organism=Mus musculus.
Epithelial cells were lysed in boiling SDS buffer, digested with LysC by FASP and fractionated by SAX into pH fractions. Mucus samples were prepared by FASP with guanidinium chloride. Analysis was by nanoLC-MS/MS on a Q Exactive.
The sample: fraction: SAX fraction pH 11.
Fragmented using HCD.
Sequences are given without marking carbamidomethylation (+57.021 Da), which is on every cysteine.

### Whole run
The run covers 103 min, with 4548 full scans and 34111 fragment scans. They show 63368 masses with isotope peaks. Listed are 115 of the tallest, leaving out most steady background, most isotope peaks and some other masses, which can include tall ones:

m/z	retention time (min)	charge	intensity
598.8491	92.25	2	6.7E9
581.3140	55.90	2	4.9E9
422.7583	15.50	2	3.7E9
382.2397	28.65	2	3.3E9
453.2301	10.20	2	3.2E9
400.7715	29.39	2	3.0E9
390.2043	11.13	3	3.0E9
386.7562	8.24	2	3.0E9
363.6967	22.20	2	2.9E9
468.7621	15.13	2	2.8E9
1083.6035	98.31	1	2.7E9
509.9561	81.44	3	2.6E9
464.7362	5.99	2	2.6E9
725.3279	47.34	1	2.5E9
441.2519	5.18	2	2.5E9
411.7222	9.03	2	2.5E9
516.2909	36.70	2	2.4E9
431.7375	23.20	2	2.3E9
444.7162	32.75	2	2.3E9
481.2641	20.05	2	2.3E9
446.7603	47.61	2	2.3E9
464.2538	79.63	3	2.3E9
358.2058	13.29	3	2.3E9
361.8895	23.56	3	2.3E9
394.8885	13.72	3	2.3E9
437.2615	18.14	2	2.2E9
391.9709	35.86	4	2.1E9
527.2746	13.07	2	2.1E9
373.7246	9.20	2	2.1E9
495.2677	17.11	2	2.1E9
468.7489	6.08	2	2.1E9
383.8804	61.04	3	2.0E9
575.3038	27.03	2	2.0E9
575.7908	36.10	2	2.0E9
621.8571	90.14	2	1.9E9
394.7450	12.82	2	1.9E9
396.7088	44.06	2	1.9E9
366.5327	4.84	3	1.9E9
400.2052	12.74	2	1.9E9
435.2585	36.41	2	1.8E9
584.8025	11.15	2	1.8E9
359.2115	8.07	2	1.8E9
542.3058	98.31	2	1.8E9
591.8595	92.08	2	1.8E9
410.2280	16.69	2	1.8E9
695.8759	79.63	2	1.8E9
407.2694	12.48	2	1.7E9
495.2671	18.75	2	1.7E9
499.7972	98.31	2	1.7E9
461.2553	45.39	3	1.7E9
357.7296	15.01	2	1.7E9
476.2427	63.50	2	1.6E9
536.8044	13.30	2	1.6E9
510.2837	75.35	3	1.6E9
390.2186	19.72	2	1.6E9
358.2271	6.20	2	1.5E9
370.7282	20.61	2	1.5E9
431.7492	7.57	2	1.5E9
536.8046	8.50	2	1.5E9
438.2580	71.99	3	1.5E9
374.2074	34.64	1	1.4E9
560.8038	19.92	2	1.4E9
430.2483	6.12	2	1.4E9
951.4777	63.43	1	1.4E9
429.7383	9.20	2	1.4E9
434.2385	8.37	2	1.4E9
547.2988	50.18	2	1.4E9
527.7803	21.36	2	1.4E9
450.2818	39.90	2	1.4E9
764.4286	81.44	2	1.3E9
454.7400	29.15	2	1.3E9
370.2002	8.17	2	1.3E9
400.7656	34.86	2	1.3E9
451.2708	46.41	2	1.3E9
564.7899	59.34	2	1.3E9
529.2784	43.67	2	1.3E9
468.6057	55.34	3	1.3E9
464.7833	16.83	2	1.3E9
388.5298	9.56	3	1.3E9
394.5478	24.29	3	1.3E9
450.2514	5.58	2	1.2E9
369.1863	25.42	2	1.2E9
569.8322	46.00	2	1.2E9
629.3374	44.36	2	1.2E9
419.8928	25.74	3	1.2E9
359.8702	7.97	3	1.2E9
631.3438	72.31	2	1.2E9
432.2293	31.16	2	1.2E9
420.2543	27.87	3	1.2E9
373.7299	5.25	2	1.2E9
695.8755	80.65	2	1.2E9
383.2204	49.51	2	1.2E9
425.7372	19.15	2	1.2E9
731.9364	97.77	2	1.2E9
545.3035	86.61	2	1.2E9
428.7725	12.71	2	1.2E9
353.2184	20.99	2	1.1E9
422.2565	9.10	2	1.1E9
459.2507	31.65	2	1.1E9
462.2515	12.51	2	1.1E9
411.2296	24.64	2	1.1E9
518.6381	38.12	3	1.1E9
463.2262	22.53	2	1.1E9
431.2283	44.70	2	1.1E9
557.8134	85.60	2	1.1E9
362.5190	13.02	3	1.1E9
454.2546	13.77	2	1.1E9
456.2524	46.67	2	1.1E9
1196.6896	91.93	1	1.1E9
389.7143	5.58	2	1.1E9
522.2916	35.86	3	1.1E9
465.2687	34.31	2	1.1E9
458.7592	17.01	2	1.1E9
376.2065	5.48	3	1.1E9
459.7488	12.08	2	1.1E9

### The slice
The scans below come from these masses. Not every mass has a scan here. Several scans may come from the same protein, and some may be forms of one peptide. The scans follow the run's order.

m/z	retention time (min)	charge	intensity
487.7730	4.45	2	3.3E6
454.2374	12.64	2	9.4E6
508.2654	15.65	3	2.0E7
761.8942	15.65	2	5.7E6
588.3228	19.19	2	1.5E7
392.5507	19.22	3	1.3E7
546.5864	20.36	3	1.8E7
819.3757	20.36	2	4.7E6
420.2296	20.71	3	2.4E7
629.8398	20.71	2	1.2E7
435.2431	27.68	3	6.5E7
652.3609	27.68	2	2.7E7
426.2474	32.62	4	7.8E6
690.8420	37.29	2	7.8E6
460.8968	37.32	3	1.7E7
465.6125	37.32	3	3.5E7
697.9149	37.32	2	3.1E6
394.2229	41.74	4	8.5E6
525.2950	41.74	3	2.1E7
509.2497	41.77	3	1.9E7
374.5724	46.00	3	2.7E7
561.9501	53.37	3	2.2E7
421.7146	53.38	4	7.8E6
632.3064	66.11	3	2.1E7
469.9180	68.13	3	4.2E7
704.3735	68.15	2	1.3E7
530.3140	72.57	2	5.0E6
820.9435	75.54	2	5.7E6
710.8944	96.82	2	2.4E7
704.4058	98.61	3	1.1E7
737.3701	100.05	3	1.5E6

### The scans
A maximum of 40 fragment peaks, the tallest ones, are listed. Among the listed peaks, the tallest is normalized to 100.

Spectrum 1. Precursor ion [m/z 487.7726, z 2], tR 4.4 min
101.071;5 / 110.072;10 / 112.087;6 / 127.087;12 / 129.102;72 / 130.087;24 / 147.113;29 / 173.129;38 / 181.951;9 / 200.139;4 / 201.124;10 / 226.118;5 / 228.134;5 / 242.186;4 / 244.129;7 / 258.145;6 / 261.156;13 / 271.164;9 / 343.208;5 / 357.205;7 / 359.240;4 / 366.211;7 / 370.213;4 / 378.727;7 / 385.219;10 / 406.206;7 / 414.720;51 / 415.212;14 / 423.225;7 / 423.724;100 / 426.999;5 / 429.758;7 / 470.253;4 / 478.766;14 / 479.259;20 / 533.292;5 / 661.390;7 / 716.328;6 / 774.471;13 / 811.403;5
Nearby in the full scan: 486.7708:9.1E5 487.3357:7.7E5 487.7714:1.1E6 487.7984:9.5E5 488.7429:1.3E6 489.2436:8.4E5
Top hit: RLDRATDK (prob. 0.99)
Protein: Trafficking protein particle complex subunit 9 (Trappc9, Q3U0M1)
Peak annotations: 112.087 -> immonium R-NH3 | 129.102 -> y1-H2O | 130.087 -> y1-NH3 | 147.113 -> y1 | 244.129 -> y2-H2O | 271.164 -> b4^2+ | 357.205 -> b6^2+ | 385.219 -> b3 | 406.206 -> b7-NH3^2+ | 414.720 -> b7^2+ | 478.766 -> parent-H2O^2+ | 479.259 -> parent-NH3^2+ | 811.403 -> b7-NH3

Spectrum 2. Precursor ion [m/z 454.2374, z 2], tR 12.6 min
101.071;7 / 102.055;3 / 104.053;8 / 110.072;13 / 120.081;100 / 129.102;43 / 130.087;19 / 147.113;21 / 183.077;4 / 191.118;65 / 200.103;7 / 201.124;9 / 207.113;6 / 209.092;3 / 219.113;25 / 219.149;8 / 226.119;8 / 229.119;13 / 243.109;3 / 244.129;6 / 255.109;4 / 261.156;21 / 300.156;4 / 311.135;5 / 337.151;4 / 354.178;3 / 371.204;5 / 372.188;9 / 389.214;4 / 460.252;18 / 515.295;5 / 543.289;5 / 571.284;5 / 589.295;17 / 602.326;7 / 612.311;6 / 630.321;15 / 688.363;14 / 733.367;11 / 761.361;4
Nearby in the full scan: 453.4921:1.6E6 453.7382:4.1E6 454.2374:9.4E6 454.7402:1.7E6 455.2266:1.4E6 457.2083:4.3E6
Top hit: AFVEAQNK selected as M+1 (prob. 0.90)
Protein: Prolyl endopeptidase (Prep, Q9QUR6)
Peak annotations: 101.071 -> immonium Q | 102.055 -> immonium E | 120.081 -> immonium F | 129.102 -> y1-H2O | 130.087 -> y1-NH3 | 147.113 -> y1 | 191.118 -> a2 | 200.103 -> internal-AQ | 201.124 -> internal-VE-CO | 219.113 -> b2 | 229.119 -> internal-VE | 243.109 -> internal-QN | 244.129 -> y2-NH3 | 261.156 -> y2 | 300.156 -> internal-VEA | 371.204 -> y3-H2O | 372.188 -> y3-NH3 | 389.214 -> y3 | 460.252 -> y4 | 571.284 -> y5-H2O | 589.295 -> y5 | 688.363 -> y6

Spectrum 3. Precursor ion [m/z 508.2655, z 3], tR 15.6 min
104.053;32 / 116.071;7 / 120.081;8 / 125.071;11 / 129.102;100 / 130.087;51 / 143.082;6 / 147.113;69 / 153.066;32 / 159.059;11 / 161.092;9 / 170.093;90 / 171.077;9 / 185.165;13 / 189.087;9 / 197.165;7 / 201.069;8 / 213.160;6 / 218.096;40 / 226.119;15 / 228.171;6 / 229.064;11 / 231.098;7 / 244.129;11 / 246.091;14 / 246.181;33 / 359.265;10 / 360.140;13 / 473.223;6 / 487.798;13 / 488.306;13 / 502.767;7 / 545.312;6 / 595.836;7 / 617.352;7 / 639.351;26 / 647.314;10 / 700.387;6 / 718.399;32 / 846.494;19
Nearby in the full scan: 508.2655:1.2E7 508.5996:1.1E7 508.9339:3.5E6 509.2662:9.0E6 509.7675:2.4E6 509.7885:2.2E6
Top hit: NMSTDKKTEEIVK (prob. 0.99)
Protein: Acyl-coenzyme A diphosphatase NUDT19 (Nudt19, P11930)
Peak annotations: 104.053 -> immonium M | 129.102 -> y1-H2O | 130.087 -> y1-NH3 | 147.113 -> y1 | 161.092 -> internal-ST-CO | 171.077 -> internal-ST-H2O | 185.165 -> internal-IV-CO | 189.087 -> internal-ST | 213.160 -> internal-IV | 218.096 -> a2 | 228.171 -> y2-H2O | 229.064 -> b2-NH3 | 231.098 -> internal-TE | 244.129 -> internal-DK | 246.091 -> b2 | 246.181 -> y2 | 359.265 -> y3 | 360.140 -> internal-TEE | 473.223 -> internal-TEEI | 487.798 -> y8^2+ | 488.306 -> y4 | 545.312 -> y9^2+ | 595.836 -> y10^2+ | 617.352 -> y5 | 639.351 -> y11^2+ | 700.387 -> y6-H2O | 718.399 -> y6 | 846.494 -> y7

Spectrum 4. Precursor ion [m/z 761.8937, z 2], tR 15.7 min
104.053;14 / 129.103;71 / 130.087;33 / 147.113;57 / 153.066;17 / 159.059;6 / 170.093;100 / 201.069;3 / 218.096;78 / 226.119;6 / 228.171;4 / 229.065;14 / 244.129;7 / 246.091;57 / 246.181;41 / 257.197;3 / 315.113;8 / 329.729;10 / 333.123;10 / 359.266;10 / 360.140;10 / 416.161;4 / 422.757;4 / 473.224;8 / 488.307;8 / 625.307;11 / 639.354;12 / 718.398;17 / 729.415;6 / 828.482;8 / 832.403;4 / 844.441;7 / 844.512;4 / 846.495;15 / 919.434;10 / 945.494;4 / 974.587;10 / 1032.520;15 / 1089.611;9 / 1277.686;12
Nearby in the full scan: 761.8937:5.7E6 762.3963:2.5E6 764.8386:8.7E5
The same neutral mass as scan 3, in a different charge state and at about the same time. The peaks in common include scan 3's b2, y1, y2, y3, y4, y6, y7 and y11^2+.
Top hit: NMSTDKKTEEIVK (prob. 0.99)
Protein: Acyl-coenzyme A diphosphatase NUDT19 (Nudt19, P11930)
Peak annotations: 104.053 -> immonium M | 129.103 -> y1-H2O | 130.087 -> y1-NH3 | 147.113 -> y1 | 218.096 -> a2 | 228.171 -> y2-H2O | 229.065 -> b2-NH3 | 244.129 -> internal-DK | 246.091 -> b2 | 246.181 -> y2 | 257.197 -> internal-KK | 315.113 -> b3-H2O | 333.123 -> b3 | 359.266 -> y3 | 360.140 -> internal-TEE | 416.161 -> b4-H2O | 473.224 -> internal-TEEI | 488.307 -> y4 | 639.354 -> y11^2+ | 718.398 -> y6 | 828.482 -> y7-H2O | 846.495 -> y7 | 974.587 -> y8 | 1089.611 -> y9 | 1277.686 -> y11

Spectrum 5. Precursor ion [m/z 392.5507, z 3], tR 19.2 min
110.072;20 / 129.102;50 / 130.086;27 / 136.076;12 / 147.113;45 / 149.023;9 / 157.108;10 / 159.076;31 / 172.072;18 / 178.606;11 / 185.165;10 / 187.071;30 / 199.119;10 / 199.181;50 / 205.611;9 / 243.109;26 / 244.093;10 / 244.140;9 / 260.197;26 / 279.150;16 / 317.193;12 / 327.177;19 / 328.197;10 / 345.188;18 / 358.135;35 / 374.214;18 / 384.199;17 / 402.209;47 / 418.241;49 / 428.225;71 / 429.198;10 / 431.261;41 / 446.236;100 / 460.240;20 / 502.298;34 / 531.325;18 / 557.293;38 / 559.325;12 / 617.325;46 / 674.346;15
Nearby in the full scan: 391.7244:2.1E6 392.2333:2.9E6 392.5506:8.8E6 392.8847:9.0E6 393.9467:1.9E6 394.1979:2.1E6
Top hit: RSTTLDAGNIK (prob. 0.99)
Protein: Pre-mRNA-processing factor 40 homolog A (Prpf40a, Q9R1C7)
Peak annotations: 129.102 -> y1-H2O | 130.086 -> y1-NH3 | 147.113 -> y1 | 159.076 -> internal-DA-CO | 172.072 -> internal-GN | 187.071 -> internal-DA | 243.109 -> internal-AGN | 244.093 -> internal-DAG | 244.140 -> b2 | 260.197 -> y2 | 317.193 -> a3 | 327.177 -> b3-H2O | 345.188 -> b3 | 358.135 -> internal-DAGN | 418.241 -> a4 | 428.225 -> b4-H2O | 431.261 -> y4 | 446.236 -> b4 | 502.298 -> y5 | 531.325 -> a5 | 559.325 -> b5 | 617.325 -> y6 | 674.346 -> b6

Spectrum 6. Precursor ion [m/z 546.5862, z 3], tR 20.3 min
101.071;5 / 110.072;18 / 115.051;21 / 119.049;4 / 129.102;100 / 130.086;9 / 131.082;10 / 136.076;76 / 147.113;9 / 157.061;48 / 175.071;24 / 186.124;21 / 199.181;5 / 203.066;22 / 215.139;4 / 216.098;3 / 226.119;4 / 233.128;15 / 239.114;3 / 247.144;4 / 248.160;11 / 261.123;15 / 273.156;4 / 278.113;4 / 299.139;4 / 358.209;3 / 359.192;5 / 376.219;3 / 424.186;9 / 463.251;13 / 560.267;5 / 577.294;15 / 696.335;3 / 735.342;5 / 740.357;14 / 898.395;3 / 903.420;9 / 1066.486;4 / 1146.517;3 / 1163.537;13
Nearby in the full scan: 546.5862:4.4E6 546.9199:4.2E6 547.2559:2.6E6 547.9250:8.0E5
Top hit: SDSGKPYYYNSQTK (prob. 0.99)
Protein: Pre-mRNA-processing factor 40 homolog A (Prpf40a, Q9R1C7)
Peak annotations: 101.071 -> immonium Q | 129.102 -> y1-H2O | 130.086 -> y1-NH3 | 136.076 -> immonium Y | 147.113 -> y1 | 175.071 -> a2 | 186.124 -> internal-GK | 203.066 -> b2 | 216.098 -> internal-SQ | 233.128 -> internal-PY-CO | 248.160 -> y2 | 261.123 -> internal-PY | 273.156 -> internal-SGK | 278.113 -> internal-YN | 358.209 -> y3-H2O | 359.192 -> y3-NH3 | 376.219 -> y3 | 424.186 -> internal-PYY | 463.251 -> y4 | 560.267 -> y5-NH3 | 577.294 -> y5 | 740.357 -> y6 | 898.395 -> b8 | 903.420 -> y7 | 1066.486 -> y8 | 1146.517 -> y9-NH3 | 1163.537 -> y9

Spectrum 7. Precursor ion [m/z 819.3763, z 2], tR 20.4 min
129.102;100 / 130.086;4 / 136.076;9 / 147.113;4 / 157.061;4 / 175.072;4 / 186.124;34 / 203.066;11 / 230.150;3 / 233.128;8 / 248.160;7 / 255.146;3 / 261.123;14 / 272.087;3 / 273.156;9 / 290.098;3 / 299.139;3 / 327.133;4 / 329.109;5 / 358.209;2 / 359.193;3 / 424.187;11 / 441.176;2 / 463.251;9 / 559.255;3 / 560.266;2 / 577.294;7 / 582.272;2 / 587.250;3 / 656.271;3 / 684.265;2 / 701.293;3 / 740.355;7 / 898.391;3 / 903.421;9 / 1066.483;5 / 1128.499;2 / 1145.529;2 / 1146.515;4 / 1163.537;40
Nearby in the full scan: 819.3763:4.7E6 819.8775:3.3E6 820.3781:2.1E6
The same neutral mass as scan 6, at another charge and at about the same time. Recurring here: that scan's y1, y2, y4, y5, y6, y7, y8 and y9.
Top hit: SDSGKPYYYNSQTK (prob. 0.99)
Protein: Pre-mRNA-processing factor 40 homolog A (Prpf40a, Q9R1C7)
Peak annotations: 129.102 -> y1-H2O | 130.086 -> y1-NH3 | 136.076 -> immonium Y | 147.113 -> y1 | 175.072 -> a2 | 186.124 -> internal-GK | 203.066 -> b2 | 230.150 -> y2-H2O | 233.128 -> internal-PY-CO | 248.160 -> y2 | 255.146 -> internal-SGK-H2O | 261.123 -> internal-PY | 272.087 -> b3-H2O | 273.156 -> internal-SGK | 290.098 -> b3 | 299.139 -> internal-YY-CO | 327.133 -> internal-YY | 329.109 -> b4-H2O | 358.209 -> y3-H2O | 359.193 -> y3-NH3 | 424.187 -> internal-PYY | 441.176 -> internal-YYN | 463.251 -> y4 | 560.266 -> y5-NH3 | 577.294 -> y5 | 582.272 -> y9^2+ | 587.250 -> internal-PYYY | 701.293 -> internal-PYYYN | 740.355 -> y6 | 898.391 -> b8 | 903.421 -> y7 | 1066.483 -> y8 | 1145.529 -> y9-H2O | 1146.515 -> y9-NH3 | 1163.537 -> y9

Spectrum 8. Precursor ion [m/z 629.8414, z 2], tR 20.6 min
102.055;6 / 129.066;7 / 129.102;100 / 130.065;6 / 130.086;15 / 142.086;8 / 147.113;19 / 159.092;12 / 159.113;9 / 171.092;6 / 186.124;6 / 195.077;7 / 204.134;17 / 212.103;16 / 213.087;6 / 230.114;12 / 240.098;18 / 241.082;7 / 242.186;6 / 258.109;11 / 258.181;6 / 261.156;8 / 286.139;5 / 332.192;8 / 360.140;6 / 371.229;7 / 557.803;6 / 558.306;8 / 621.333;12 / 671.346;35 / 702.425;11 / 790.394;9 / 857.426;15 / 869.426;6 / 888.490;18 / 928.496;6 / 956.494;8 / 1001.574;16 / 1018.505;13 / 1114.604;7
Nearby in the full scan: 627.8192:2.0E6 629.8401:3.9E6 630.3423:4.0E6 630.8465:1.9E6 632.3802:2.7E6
Top hit: QELGEARATVGK (prob. 0.99)
Protein: Prefoldin subunit 6 (Pfdn6, Q03958)
Peak annotations: 102.055 -> immonium E | 129.102 -> y1-H2O | 130.086 -> y1-NH3 | 147.113 -> y1 | 186.124 -> y2-H2O | 204.134 -> y2 | 230.114 -> a2 | 240.098 -> b2-H2O | 241.082 -> b2-NH3 | 258.109 -> b2 | 621.333 -> parent-NH3^2+ | 702.425 -> y7 | 888.490 -> y9 | 1001.574 -> y10

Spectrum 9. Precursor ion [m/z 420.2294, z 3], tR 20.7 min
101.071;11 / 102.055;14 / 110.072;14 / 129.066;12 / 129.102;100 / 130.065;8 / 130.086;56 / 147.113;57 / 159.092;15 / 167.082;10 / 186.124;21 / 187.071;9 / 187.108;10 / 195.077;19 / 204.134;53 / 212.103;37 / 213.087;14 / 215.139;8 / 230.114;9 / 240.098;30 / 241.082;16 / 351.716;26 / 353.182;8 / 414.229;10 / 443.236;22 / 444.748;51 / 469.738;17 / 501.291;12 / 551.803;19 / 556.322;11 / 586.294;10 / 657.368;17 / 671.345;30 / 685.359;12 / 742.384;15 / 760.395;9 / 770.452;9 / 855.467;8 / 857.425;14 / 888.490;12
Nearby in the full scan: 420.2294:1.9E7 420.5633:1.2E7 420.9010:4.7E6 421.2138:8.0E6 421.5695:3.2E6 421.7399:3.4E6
The same neutral mass as scan 8, in a different charge state and at about the same time. The peaks in common include scan 8's y1, y2 and y9.
Top hit: QELGEARATVGK (prob. 0.90)
Protein: Prefoldin subunit 6 (Pfdn6, Q03958)
Peak annotations: 101.071 -> a1 | 102.055 -> immonium E | 129.102 -> y1-H2O | 130.086 -> y1-NH3 | 147.113 -> y1 | 186.124 -> y2-H2O | 187.071 -> internal-GE | 187.108 -> y2-NH3 | 204.134 -> y2 | 230.114 -> a2 | 240.098 -> b2-H2O | 241.082 -> b2-NH3 | 351.716 -> y7^2+ | 353.182 -> b3-H2O | 414.229 -> parent-H2O^3+ | 444.748 -> y9^2+ | 469.738 -> b9-H2O^2+ | 501.291 -> y10^2+ | 888.490 -> y9

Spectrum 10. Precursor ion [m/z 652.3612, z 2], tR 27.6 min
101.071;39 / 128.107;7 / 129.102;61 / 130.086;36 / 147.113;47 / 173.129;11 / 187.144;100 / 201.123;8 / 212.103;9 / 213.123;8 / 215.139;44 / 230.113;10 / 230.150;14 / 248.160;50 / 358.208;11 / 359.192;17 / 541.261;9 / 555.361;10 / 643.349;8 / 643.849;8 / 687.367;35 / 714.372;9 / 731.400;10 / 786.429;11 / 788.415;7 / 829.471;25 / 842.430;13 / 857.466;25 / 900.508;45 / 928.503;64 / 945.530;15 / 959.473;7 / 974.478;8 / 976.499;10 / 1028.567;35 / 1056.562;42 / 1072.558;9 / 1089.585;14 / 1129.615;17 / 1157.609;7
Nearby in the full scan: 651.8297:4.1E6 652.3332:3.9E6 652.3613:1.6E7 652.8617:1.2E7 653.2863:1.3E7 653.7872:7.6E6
Top hit: TLLARACAAQTK (prob. 0.99)
Protein: 26S proteasome regulatory subunit 6A (Psmc3, O88685)
Peak annotations: 101.071 -> immonium Q | 129.102 -> y1-H2O | 130.086 -> y1-NH3 | 147.113 -> y1 | 187.144 -> a2 | 212.103 -> internal-QT-H2O | 215.139 -> b2 | 230.113 -> internal-QT | 230.150 -> y2-H2O | 248.160 -> y2 | 358.208 -> y3-H2O | 359.192 -> y3-NH3 | 555.361 -> b5 | 643.849 -> parent-NH3^2+ | 786.429 -> b7 | 829.471 -> a8 | 857.466 -> b8 | 900.508 -> a9 | 928.503 -> b9 | 959.473 -> y9-NH3 | 976.499 -> y9 | 1028.567 -> a10 | 1056.562 -> b10 | 1072.558 -> y10-NH3 | 1089.585 -> y10 | 1129.615 -> a11 | 1157.609 -> b11

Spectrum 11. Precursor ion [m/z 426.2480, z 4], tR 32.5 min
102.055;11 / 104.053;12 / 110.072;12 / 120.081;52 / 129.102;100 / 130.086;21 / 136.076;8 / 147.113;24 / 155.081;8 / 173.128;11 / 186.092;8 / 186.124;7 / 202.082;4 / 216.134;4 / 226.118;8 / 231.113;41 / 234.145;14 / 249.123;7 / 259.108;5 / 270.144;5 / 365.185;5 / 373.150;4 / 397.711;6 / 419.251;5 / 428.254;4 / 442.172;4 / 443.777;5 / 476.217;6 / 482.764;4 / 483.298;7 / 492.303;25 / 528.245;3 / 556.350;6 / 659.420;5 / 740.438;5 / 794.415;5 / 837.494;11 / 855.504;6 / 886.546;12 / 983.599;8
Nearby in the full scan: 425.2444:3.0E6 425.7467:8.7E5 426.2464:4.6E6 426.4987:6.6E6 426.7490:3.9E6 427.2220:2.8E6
Top hit: EFNSIKPGAVERVKK (prob. 0.90)
Protein: APOBEC1 complementation factor (A1cf, Q5YD48)
Peak annotations: 102.055 -> a1 | 120.081 -> immonium F | 129.102 -> y1-H2O | 130.086 -> y1-NH3 | 147.113 -> y1 | 226.118 -> internal-PGA | 249.123 -> a2 | 259.108 -> b2-H2O | 373.150 -> b3-H2O | 443.777 -> y8^2+ | 483.298 -> y9-H2O^2+ | 492.303 -> y9^2+ | 556.350 -> y10^2+ | 659.420 -> y5 | 886.546 -> y8 | 983.599 -> y9

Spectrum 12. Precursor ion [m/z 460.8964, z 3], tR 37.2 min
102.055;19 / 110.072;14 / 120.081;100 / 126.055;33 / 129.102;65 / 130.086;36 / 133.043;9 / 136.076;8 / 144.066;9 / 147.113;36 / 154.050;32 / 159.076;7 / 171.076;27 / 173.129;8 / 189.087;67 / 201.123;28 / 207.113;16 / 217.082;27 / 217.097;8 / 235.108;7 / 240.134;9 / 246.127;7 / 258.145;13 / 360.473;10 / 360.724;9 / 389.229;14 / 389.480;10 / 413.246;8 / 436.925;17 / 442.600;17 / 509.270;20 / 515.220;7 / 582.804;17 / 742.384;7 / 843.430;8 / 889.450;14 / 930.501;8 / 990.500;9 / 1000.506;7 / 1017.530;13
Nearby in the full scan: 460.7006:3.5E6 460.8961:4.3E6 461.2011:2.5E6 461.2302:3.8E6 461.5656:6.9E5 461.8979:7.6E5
Top hit: SEFSALRAENEK (prob. 0.90)
Protein: Mitochondrial calcium uniporter regulator 1 (Mcur1, Q9CXD6)
Peak annotations: 102.055 -> immonium E | 120.081 -> immonium F | 129.102 -> y1-H2O | 130.086 -> y1-NH3 | 147.113 -> y1 | 159.076 -> internal-SA | 189.087 -> a2 | 207.113 -> internal-FS-CO | 217.082 -> b2 | 217.097 -> internal-FS-H2O | 235.108 -> internal-FS | 258.145 -> y2-H2O | 509.270 -> y9^2+ | 582.804 -> y10^2+ | 930.501 -> y8 | 1000.506 -> y9-NH3 | 1017.530 -> y9

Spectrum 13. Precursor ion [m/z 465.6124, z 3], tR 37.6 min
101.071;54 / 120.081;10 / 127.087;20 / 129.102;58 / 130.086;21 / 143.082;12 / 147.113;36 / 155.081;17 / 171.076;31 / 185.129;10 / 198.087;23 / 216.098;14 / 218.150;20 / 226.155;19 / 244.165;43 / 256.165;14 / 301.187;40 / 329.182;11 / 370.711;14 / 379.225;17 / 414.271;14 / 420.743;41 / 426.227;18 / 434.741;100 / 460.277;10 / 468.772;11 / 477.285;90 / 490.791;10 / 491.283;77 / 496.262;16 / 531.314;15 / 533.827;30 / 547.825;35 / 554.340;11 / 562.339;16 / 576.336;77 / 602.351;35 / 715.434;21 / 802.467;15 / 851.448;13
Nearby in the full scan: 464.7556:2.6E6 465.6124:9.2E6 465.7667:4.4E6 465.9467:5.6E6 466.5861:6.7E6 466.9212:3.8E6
Top hit: RARELNQLLGPK (prob. 0.99)
Protein: N-acyl-aromatic-L-amino acid amidohydrolase (carboxylate-forming) (Acy3, Q91XE4)
Peak annotations: 101.071 -> immonium Q | 127.087 -> internal-GP-CO | 129.102 -> y1-H2O | 130.086 -> y1-NH3 | 147.113 -> y1 | 155.081 -> internal-GP | 226.155 -> y2-H2O | 244.165 -> y2 | 301.187 -> y3 | 370.711 -> b6^2+ | 414.271 -> y4 | 426.227 -> b7-NH3^2+ | 434.741 -> b7^2+ | 491.283 -> b8^2+ | 496.262 -> b4-NH3 | 547.825 -> b9^2+ | 576.336 -> b10^2+ | 851.448 -> b7-NH3

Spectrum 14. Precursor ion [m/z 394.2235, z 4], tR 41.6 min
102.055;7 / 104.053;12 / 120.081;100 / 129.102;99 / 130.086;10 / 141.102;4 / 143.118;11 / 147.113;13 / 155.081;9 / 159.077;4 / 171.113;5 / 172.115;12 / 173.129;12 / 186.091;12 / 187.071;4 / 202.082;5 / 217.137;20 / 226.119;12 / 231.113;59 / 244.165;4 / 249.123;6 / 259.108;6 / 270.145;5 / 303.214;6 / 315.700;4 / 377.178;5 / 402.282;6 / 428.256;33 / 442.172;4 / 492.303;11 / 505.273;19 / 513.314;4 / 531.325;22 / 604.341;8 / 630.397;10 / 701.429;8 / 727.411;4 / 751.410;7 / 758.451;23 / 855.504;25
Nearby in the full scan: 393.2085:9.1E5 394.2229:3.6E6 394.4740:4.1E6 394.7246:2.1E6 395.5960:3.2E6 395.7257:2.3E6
Against scan 11, the neutral mass is about 128.10 Da lighter. Shared peaks include scan 11's y1. Shifted by that mass, divided by the ion's charge: that scan's y5 to 531.325 (y4 here), y8 to 758.451 (y7 here), y9 to 855.504 (y8 here), y9^2+ to 428.256 (y8^2+ here), y10^2+ to 492.303 (y9^2+ here).
Top hit: EFNSIKPGAVERVK (prob. 0.99)
Protein: APOBEC1 complementation factor (A1cf, Q5YD48)
Peak annotations: 102.055 -> a1 | 120.081 -> immonium F | 129.102 -> y1-H2O | 130.086 -> y1-NH3 | 143.118 -> internal-AV-CO | 147.113 -> y1 | 155.081 -> internal-PG | 171.113 -> internal-AV | 202.082 -> internal-NS | 226.119 -> internal-PGA | 249.123 -> a2 | 259.108 -> b2-H2O | 315.700 -> y5^2+ | 402.282 -> y3 | 428.256 -> y8^2+ | 492.303 -> y9^2+ | 513.314 -> y4-H2O | 531.325 -> y4 | 630.397 -> y5 | 701.429 -> y6 | 758.451 -> y7 | 855.504 -> y8

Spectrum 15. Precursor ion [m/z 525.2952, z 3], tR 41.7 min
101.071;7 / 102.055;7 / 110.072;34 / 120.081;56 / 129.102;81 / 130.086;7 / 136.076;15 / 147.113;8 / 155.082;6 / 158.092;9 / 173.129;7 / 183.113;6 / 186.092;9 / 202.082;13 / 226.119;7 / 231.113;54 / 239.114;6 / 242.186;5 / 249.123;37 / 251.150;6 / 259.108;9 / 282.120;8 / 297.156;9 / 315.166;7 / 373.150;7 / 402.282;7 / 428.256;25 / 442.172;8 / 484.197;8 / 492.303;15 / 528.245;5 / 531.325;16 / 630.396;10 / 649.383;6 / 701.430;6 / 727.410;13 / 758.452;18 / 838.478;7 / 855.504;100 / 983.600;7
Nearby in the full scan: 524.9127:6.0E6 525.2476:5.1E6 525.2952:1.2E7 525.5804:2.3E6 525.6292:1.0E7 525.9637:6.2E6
Same neutral mass as scan 14, at another charge and at about the same time. Shared peaks include that scan's y3, y4, y5, y6, y7, y8, y8^2+ and y9^2+.
Top hit: EFNSIKPGAVERVK (prob. 0.99)
Protein: APOBEC1 complementation factor (A1cf, Q5YD48)
Peak annotations: 102.055 -> a1 | 120.081 -> immonium F | 129.102 -> y1-H2O | 130.086 -> y1-NH3 | 147.113 -> y1 | 155.082 -> internal-PG | 202.082 -> internal-NS | 226.119 -> internal-PGA | 242.186 -> internal-IK | 249.123 -> a2 | 259.108 -> b2-H2O | 297.156 -> internal-NSI-H2O | 315.166 -> internal-NSI | 373.150 -> b3-H2O | 402.282 -> y3 | 428.256 -> y8^2+ | 492.303 -> y9^2+ | 531.325 -> y4 | 630.396 -> y5 | 649.383 -> y12^2+ | 701.430 -> y6 | 758.452 -> y7 | 838.478 -> y8-NH3 | 855.504 -> y8 | 983.600 -> y9

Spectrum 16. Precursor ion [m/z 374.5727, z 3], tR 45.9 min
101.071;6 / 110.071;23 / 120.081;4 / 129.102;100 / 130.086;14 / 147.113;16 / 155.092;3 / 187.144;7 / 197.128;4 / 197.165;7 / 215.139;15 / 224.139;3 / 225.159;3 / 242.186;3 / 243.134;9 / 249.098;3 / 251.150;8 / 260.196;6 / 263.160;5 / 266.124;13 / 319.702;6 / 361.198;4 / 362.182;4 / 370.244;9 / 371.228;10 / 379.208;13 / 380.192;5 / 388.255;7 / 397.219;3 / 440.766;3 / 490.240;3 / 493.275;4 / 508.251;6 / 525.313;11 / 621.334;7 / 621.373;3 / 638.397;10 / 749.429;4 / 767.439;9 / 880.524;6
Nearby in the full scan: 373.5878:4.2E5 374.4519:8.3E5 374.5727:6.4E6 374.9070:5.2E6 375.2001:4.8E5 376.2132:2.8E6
Top hit: IKLELHQLK (prob. 0.99)
Protein: Mitochondrial calcium uniporter regulator 1 (Mcur1, Q9CXD6)
Peak annotations: 101.071 -> immonium Q | 110.071 -> immonium H | 129.102 -> y1-H2O | 130.086 -> y1-NH3 | 147.113 -> y1 | 225.159 -> b2-NH3 | 242.186 -> b2 | 260.196 -> y2 | 263.160 -> y4^2+ | 319.702 -> y5^2+ | 362.182 -> internal-ELH-H2O | 370.244 -> y3-H2O | 371.228 -> y3-NH3 | 379.208 -> internal-LHQ | 380.192 -> internal-ELH | 388.255 -> y3 | 440.766 -> y7^2+ | 493.275 -> internal-LELH | 508.251 -> internal-ELHQ | 525.313 -> y4 | 621.373 -> y5-NH3 | 638.397 -> y5 | 749.429 -> y6-H2O | 767.439 -> y6 | 880.524 -> y7

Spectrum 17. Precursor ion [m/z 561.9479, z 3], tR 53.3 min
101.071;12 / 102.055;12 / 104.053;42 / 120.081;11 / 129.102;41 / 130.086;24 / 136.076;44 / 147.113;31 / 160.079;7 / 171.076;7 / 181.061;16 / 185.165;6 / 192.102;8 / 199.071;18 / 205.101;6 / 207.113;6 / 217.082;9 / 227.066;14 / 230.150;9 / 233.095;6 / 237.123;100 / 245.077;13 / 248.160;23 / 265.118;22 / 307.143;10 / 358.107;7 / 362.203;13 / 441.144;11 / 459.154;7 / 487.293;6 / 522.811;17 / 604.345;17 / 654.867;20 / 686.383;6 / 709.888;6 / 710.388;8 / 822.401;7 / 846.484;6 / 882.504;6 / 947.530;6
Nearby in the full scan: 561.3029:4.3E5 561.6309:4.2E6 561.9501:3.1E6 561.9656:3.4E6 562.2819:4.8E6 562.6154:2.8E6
Top hit: EDMTYAVRKLDNTK (prob. 0.90)
Protein: Serine/arginine-rich splicing factor 1 (Srsf1, Q6PDM2)
Peak annotations: 102.055 -> a1 | 104.053 -> immonium M | 129.102 -> y1-H2O | 130.086 -> y1-NH3 | 136.076 -> immonium Y | 147.113 -> y1 | 205.101 -> internal-MT-CO | 217.082 -> a2 | 227.066 -> b2-H2O | 230.150 -> y2-H2O | 233.095 -> internal-MT | 237.123 -> internal-TY-CO | 245.077 -> b2 | 248.160 -> y2 | 265.118 -> internal-TY | 358.107 -> b3-H2O | 362.203 -> y3 | 459.154 -> b4-H2O | 487.293 -> y8^2+ | 522.811 -> y9^2+ | 604.345 -> y10^2+ | 654.867 -> y11^2+

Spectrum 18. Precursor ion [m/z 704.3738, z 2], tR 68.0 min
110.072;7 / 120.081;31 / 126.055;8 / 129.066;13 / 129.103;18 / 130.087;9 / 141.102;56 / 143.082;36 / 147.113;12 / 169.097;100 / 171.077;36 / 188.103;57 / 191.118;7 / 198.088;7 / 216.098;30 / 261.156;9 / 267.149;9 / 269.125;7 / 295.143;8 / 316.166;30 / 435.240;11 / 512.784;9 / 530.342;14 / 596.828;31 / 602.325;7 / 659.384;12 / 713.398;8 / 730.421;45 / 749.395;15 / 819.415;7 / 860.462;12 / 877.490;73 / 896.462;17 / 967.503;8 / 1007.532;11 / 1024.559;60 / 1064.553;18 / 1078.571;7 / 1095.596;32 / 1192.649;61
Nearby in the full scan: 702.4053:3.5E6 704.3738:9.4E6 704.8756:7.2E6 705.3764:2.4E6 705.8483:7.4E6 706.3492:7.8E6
Top hit: NTPAFFAERLNK (prob. 0.99)
Protein: Annexin A11 (Anxa11, P97384)
Peak annotations: 120.081 -> immonium F | 129.103 -> y1-H2O | 130.087 -> y1-NH3 | 141.102 -> internal-PA-CO | 147.113 -> y1 | 169.097 -> internal-PA | 188.103 -> a2 | 198.088 -> b2-H2O | 216.098 -> b2 | 261.156 -> y2 | 295.143 -> b3-H2O | 316.166 -> internal-PAF | 512.784 -> y8^2+ | 530.342 -> y4 | 596.828 -> y10^2+ | 659.384 -> y5 | 713.398 -> y6-NH3 | 730.421 -> y6 | 860.462 -> y7-NH3 | 877.490 -> y7 | 1007.532 -> y8-NH3 | 1024.559 -> y8 | 1078.571 -> y9-NH3 | 1095.596 -> y9 | 1192.649 -> y10

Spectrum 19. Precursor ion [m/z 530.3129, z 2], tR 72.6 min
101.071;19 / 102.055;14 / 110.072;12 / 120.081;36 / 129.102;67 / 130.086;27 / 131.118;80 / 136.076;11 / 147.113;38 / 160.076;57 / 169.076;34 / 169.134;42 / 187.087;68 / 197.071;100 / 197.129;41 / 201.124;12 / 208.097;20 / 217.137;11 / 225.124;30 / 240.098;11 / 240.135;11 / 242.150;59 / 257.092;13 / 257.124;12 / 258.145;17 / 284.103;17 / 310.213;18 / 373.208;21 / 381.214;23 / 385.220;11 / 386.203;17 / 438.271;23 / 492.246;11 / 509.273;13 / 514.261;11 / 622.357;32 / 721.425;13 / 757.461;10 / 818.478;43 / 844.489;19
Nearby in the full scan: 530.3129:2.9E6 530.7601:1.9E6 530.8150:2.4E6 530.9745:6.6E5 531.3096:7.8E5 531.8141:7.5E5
Top hit: LQPVLQFSK (prob. 0.99)
Protein: Spastin (Spast, Q9QYY8)
Peak annotations: 101.071 -> immonium Q | 120.081 -> immonium F | 129.102 -> y1-H2O | 130.086 -> y1-NH3 | 147.113 -> y1 | 225.124 -> b2-NH3 | 242.150 -> b2 | 310.213 -> internal-PVL | 381.214 -> y3 | 438.271 -> b4 | 492.246 -> y4-NH3 | 509.273 -> y4 | 622.357 -> y5 | 721.425 -> y6 | 818.478 -> y7

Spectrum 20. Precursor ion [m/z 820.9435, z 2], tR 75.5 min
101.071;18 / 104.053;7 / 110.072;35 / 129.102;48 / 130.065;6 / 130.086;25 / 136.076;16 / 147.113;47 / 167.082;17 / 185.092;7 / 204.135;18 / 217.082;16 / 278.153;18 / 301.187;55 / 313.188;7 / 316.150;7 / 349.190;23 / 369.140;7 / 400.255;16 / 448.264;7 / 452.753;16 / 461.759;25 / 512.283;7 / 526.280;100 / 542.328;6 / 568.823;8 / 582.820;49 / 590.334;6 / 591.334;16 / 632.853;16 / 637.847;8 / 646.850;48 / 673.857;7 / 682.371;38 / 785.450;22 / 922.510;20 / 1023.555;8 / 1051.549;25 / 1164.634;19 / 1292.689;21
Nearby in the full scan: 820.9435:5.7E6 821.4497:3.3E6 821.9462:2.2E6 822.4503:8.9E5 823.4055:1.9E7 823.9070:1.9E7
Top hit: SEVLRVTHELQAMK (prob. 0.99)
Protein: 26S proteasome regulatory subunit 6A (Psmc3, O88685)
Peak annotations: 101.071 -> immonium Q | 104.053 -> immonium M | 110.072 -> immonium H | 129.102 -> y1-H2O | 130.086 -> y1-NH3 | 147.113 -> y1 | 217.082 -> b2 | 278.153 -> y2 | 313.188 -> internal-LQA | 316.150 -> b3 | 349.190 -> y3 | 452.753 -> b8-H2O^2+ | 461.759 -> b8^2+ | 526.280 -> b9^2+ | 582.820 -> b10^2+ | 590.334 -> y5 | 637.847 -> b11-H2O^2+ | 646.850 -> b11^2+ | 673.857 -> b12-NH3^2+ | 682.371 -> b12^2+ | 785.450 -> b7 | 922.510 -> b8 | 1023.555 -> a9 | 1051.549 -> b9 | 1164.634 -> b10 | 1292.689 -> b11

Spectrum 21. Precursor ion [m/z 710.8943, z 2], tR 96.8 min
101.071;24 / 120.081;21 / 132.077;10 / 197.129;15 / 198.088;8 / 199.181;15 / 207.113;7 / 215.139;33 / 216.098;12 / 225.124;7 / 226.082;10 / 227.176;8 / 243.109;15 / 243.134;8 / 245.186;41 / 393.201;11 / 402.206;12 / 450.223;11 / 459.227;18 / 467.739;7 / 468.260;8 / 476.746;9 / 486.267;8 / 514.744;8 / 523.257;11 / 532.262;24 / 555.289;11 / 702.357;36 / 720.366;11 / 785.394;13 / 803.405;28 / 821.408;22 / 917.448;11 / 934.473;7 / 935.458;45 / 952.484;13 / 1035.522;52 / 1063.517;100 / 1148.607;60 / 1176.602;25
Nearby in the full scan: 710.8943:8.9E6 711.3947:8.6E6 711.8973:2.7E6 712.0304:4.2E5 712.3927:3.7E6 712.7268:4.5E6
Top hit: ELSRSFTNQIIL (prob. 0.99)
Protein: Mannose-1-phosphate guanylyltransferase regulatory subunit alpha (Gmppa, Q922H4)
Peak annotations: 101.071 -> immonium Q | 120.081 -> immonium F | 198.088 -> internal-TN-H2O | 215.139 -> a2 | 216.098 -> internal-TN | 225.124 -> b2-H2O | 227.176 -> y2-H2O | 243.109 -> internal-NQ | 243.134 -> b2 | 245.186 -> y2 | 402.206 -> b7-H2O^2+ | 459.227 -> b8-H2O^2+ | 468.260 -> b4-H2O | 486.267 -> b4 | 523.257 -> b9-H2O^2+ | 532.262 -> b9^2+ | 555.289 -> b5-H2O | 702.357 -> b6-H2O | 720.366 -> b6 | 803.405 -> b7-H2O | 821.408 -> b7 | 917.448 -> b8-H2O | 935.458 -> b8 | 1035.522 -> a9 | 1063.517 -> b9 | 1148.607 -> a10 | 1176.602 -> b10

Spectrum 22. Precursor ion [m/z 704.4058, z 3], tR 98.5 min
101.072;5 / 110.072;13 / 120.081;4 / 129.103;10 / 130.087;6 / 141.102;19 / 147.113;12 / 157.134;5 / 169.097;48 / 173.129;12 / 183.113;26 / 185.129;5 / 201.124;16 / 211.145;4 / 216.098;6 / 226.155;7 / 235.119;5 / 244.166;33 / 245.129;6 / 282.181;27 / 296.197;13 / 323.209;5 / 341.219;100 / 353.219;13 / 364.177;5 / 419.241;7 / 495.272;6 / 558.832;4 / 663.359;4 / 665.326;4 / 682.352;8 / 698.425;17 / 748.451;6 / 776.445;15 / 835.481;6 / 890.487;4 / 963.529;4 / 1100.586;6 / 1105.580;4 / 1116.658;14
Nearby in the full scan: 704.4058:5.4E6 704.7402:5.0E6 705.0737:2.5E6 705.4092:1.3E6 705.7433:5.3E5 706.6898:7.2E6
Top hit: VTIPALASQNPAIHPFIPPK (prob. 0.90)
Protein: APOBEC1 complementation factor (A1cf, Q5YD48)
Peak annotations: 101.072 -> immonium Q | 110.072 -> immonium H | 120.081 -> immonium F | 129.103 -> y1-H2O | 130.087 -> y1-NH3 | 141.102 -> internal-PA-CO | 147.113 -> y1 | 157.134 -> internal-AL-CO | 169.097 -> internal-PA | 173.129 -> a2 | 183.113 -> b2-H2O | 185.129 -> internal-AL | 201.124 -> b2 | 211.145 -> internal-IP | 216.098 -> internal-SQ | 226.155 -> y2-H2O | 235.119 -> internal-HP | 244.166 -> y2 | 245.129 -> internal-PF | 282.181 -> internal-IPA | 296.197 -> b3-H2O | 323.209 -> y3-H2O | 341.219 -> y3 | 353.219 -> internal-PALA | 419.241 -> internal-PAIH | 495.272 -> internal-IHPF | 558.832 -> y10^2+ | 663.359 -> internal-PAIHPF | 698.425 -> y6 | 835.481 -> y7 | 1116.658 -> y10

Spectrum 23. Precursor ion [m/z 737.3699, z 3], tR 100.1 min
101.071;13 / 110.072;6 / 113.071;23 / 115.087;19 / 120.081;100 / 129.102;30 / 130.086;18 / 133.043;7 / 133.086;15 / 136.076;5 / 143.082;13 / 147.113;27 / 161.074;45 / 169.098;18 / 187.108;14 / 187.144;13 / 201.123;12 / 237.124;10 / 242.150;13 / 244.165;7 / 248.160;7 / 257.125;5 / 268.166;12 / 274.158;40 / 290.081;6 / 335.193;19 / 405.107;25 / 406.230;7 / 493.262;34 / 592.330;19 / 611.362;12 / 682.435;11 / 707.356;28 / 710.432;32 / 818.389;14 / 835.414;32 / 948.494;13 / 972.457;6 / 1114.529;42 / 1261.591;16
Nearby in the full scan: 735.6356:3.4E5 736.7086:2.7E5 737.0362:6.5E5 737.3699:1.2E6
Top hit: AANVRVVCEDFLQDVSASTK selected as M+1 (prob. 0.99)
Protein: a variant or close relative of Poly [ADP-ribose] polymerase 1 (Parp1, P11103)
Peak annotations: 101.071 -> immonium Q | 115.087 -> a2 | 120.081 -> immonium F | 129.102 -> y1-H2O | 130.086 -> y1-NH3 | 133.043 -> immonium C(cam) | 143.082 -> b2 | 147.113 -> y1 | 169.098 -> internal-VS-H2O | 187.108 -> internal-VS | 242.150 -> internal-LQ | 248.160 -> y2 | 257.125 -> b3 | 290.081 -> internal-CE | 335.193 -> y3 | 405.107 -> internal-CED | 406.230 -> y4 | 493.262 -> y5 | 592.330 -> y6 | 611.362 -> b6 | 682.435 -> a7 | 707.356 -> y7 | 710.432 -> b7 | 818.389 -> y8-NH3 | 835.414 -> y8 | 948.494 -> y9 | 1114.529 -> b10 | 1261.591 -> b11

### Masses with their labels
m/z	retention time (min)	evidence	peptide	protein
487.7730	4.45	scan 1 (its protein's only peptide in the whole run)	RLDRATDK	Trappc9 (rests on one peptide)
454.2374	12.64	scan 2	AFVEAQNK selected as M+1	Prep
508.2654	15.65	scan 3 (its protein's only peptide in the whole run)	NMSTDKKTEEIVK	Nudt19 (rests on one peptide)
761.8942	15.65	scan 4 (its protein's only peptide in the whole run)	NMSTDKKTEEIVK	Nudt19 (rests on one peptide)
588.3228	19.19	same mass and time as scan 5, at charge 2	RSTTLDAGNIK	Prpf40a
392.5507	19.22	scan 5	RSTTLDAGNIK	Prpf40a
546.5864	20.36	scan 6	SDSGKPYYYNSQTK	Prpf40a
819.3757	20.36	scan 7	SDSGKPYYYNSQTK	Prpf40a
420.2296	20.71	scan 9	QELGEARATVGK	Pfdn6
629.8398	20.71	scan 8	QELGEARATVGK	Pfdn6
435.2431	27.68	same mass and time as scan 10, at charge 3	TLLARACAAQTK	Psmc3
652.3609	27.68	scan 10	TLLARACAAQTK	Psmc3
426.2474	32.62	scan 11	EFNSIKPGAVERVKK	A1cf
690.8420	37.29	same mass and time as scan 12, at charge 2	SEFSALRAENEK	Mcur1
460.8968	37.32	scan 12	SEFSALRAENEK	Mcur1
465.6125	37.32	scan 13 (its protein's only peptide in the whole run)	RARELNQLLGPK	Acy3 (rests on one peptide)
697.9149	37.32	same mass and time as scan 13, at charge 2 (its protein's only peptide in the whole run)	RARELNQLLGPK	Acy3 (rests on one peptide)
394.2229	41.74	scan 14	EFNSIKPGAVERVK	A1cf
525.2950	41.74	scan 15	EFNSIKPGAVERVK	A1cf
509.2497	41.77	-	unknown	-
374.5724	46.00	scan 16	IKLELHQLK	Mcur1
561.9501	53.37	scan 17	EDMTYAVRKLDNTK	Srsf1
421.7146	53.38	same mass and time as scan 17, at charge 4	EDMTYAVRKLDNTK	Srsf1
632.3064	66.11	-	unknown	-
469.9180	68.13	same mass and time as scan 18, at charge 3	NTPAFFAERLNK	Anxa11
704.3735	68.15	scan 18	NTPAFFAERLNK	Anxa11
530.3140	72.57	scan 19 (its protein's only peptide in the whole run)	LQPVLQFSK	Spast (rests on one peptide)
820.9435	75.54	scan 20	SEVLRVTHELQAMK	Psmc3
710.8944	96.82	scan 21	ELSRSFTNQIIL	Gmppa
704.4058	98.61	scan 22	VTIPALASQNPAIHPFIPPK	A1cf
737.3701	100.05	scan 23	AANVRVVCEDFLQDVSASTK selected as M+1	a variant or close relative of Parp1

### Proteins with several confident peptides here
- Scans 5, 6 and 7: 2 peptides of Pre-mRNA-processing factor 40 homolog A (Prpf40a, Q9R1C7). These scans cover residues 192-205 and 704-714 of its 953 residues.
- Scans 10 and 20: 2 peptides of 26S proteasome regulatory subunit 6A (Psmc3, O88685). These scans cover residues 60-73 and 237-248 of its 442 residues.
- Scans 11, 14, 15 and 22: 3 peptides of APOBEC1 complementation factor (A1cf, Q5YD48). These scans cover residues 250-264 and 483-502 of its 595 residues.
- Scans 12 and 16: 2 peptides of Mitochondrial calcium uniporter regulator 1 (Mcur1, Q9CXD6). These scans cover residues 218-238 of its 340 residues.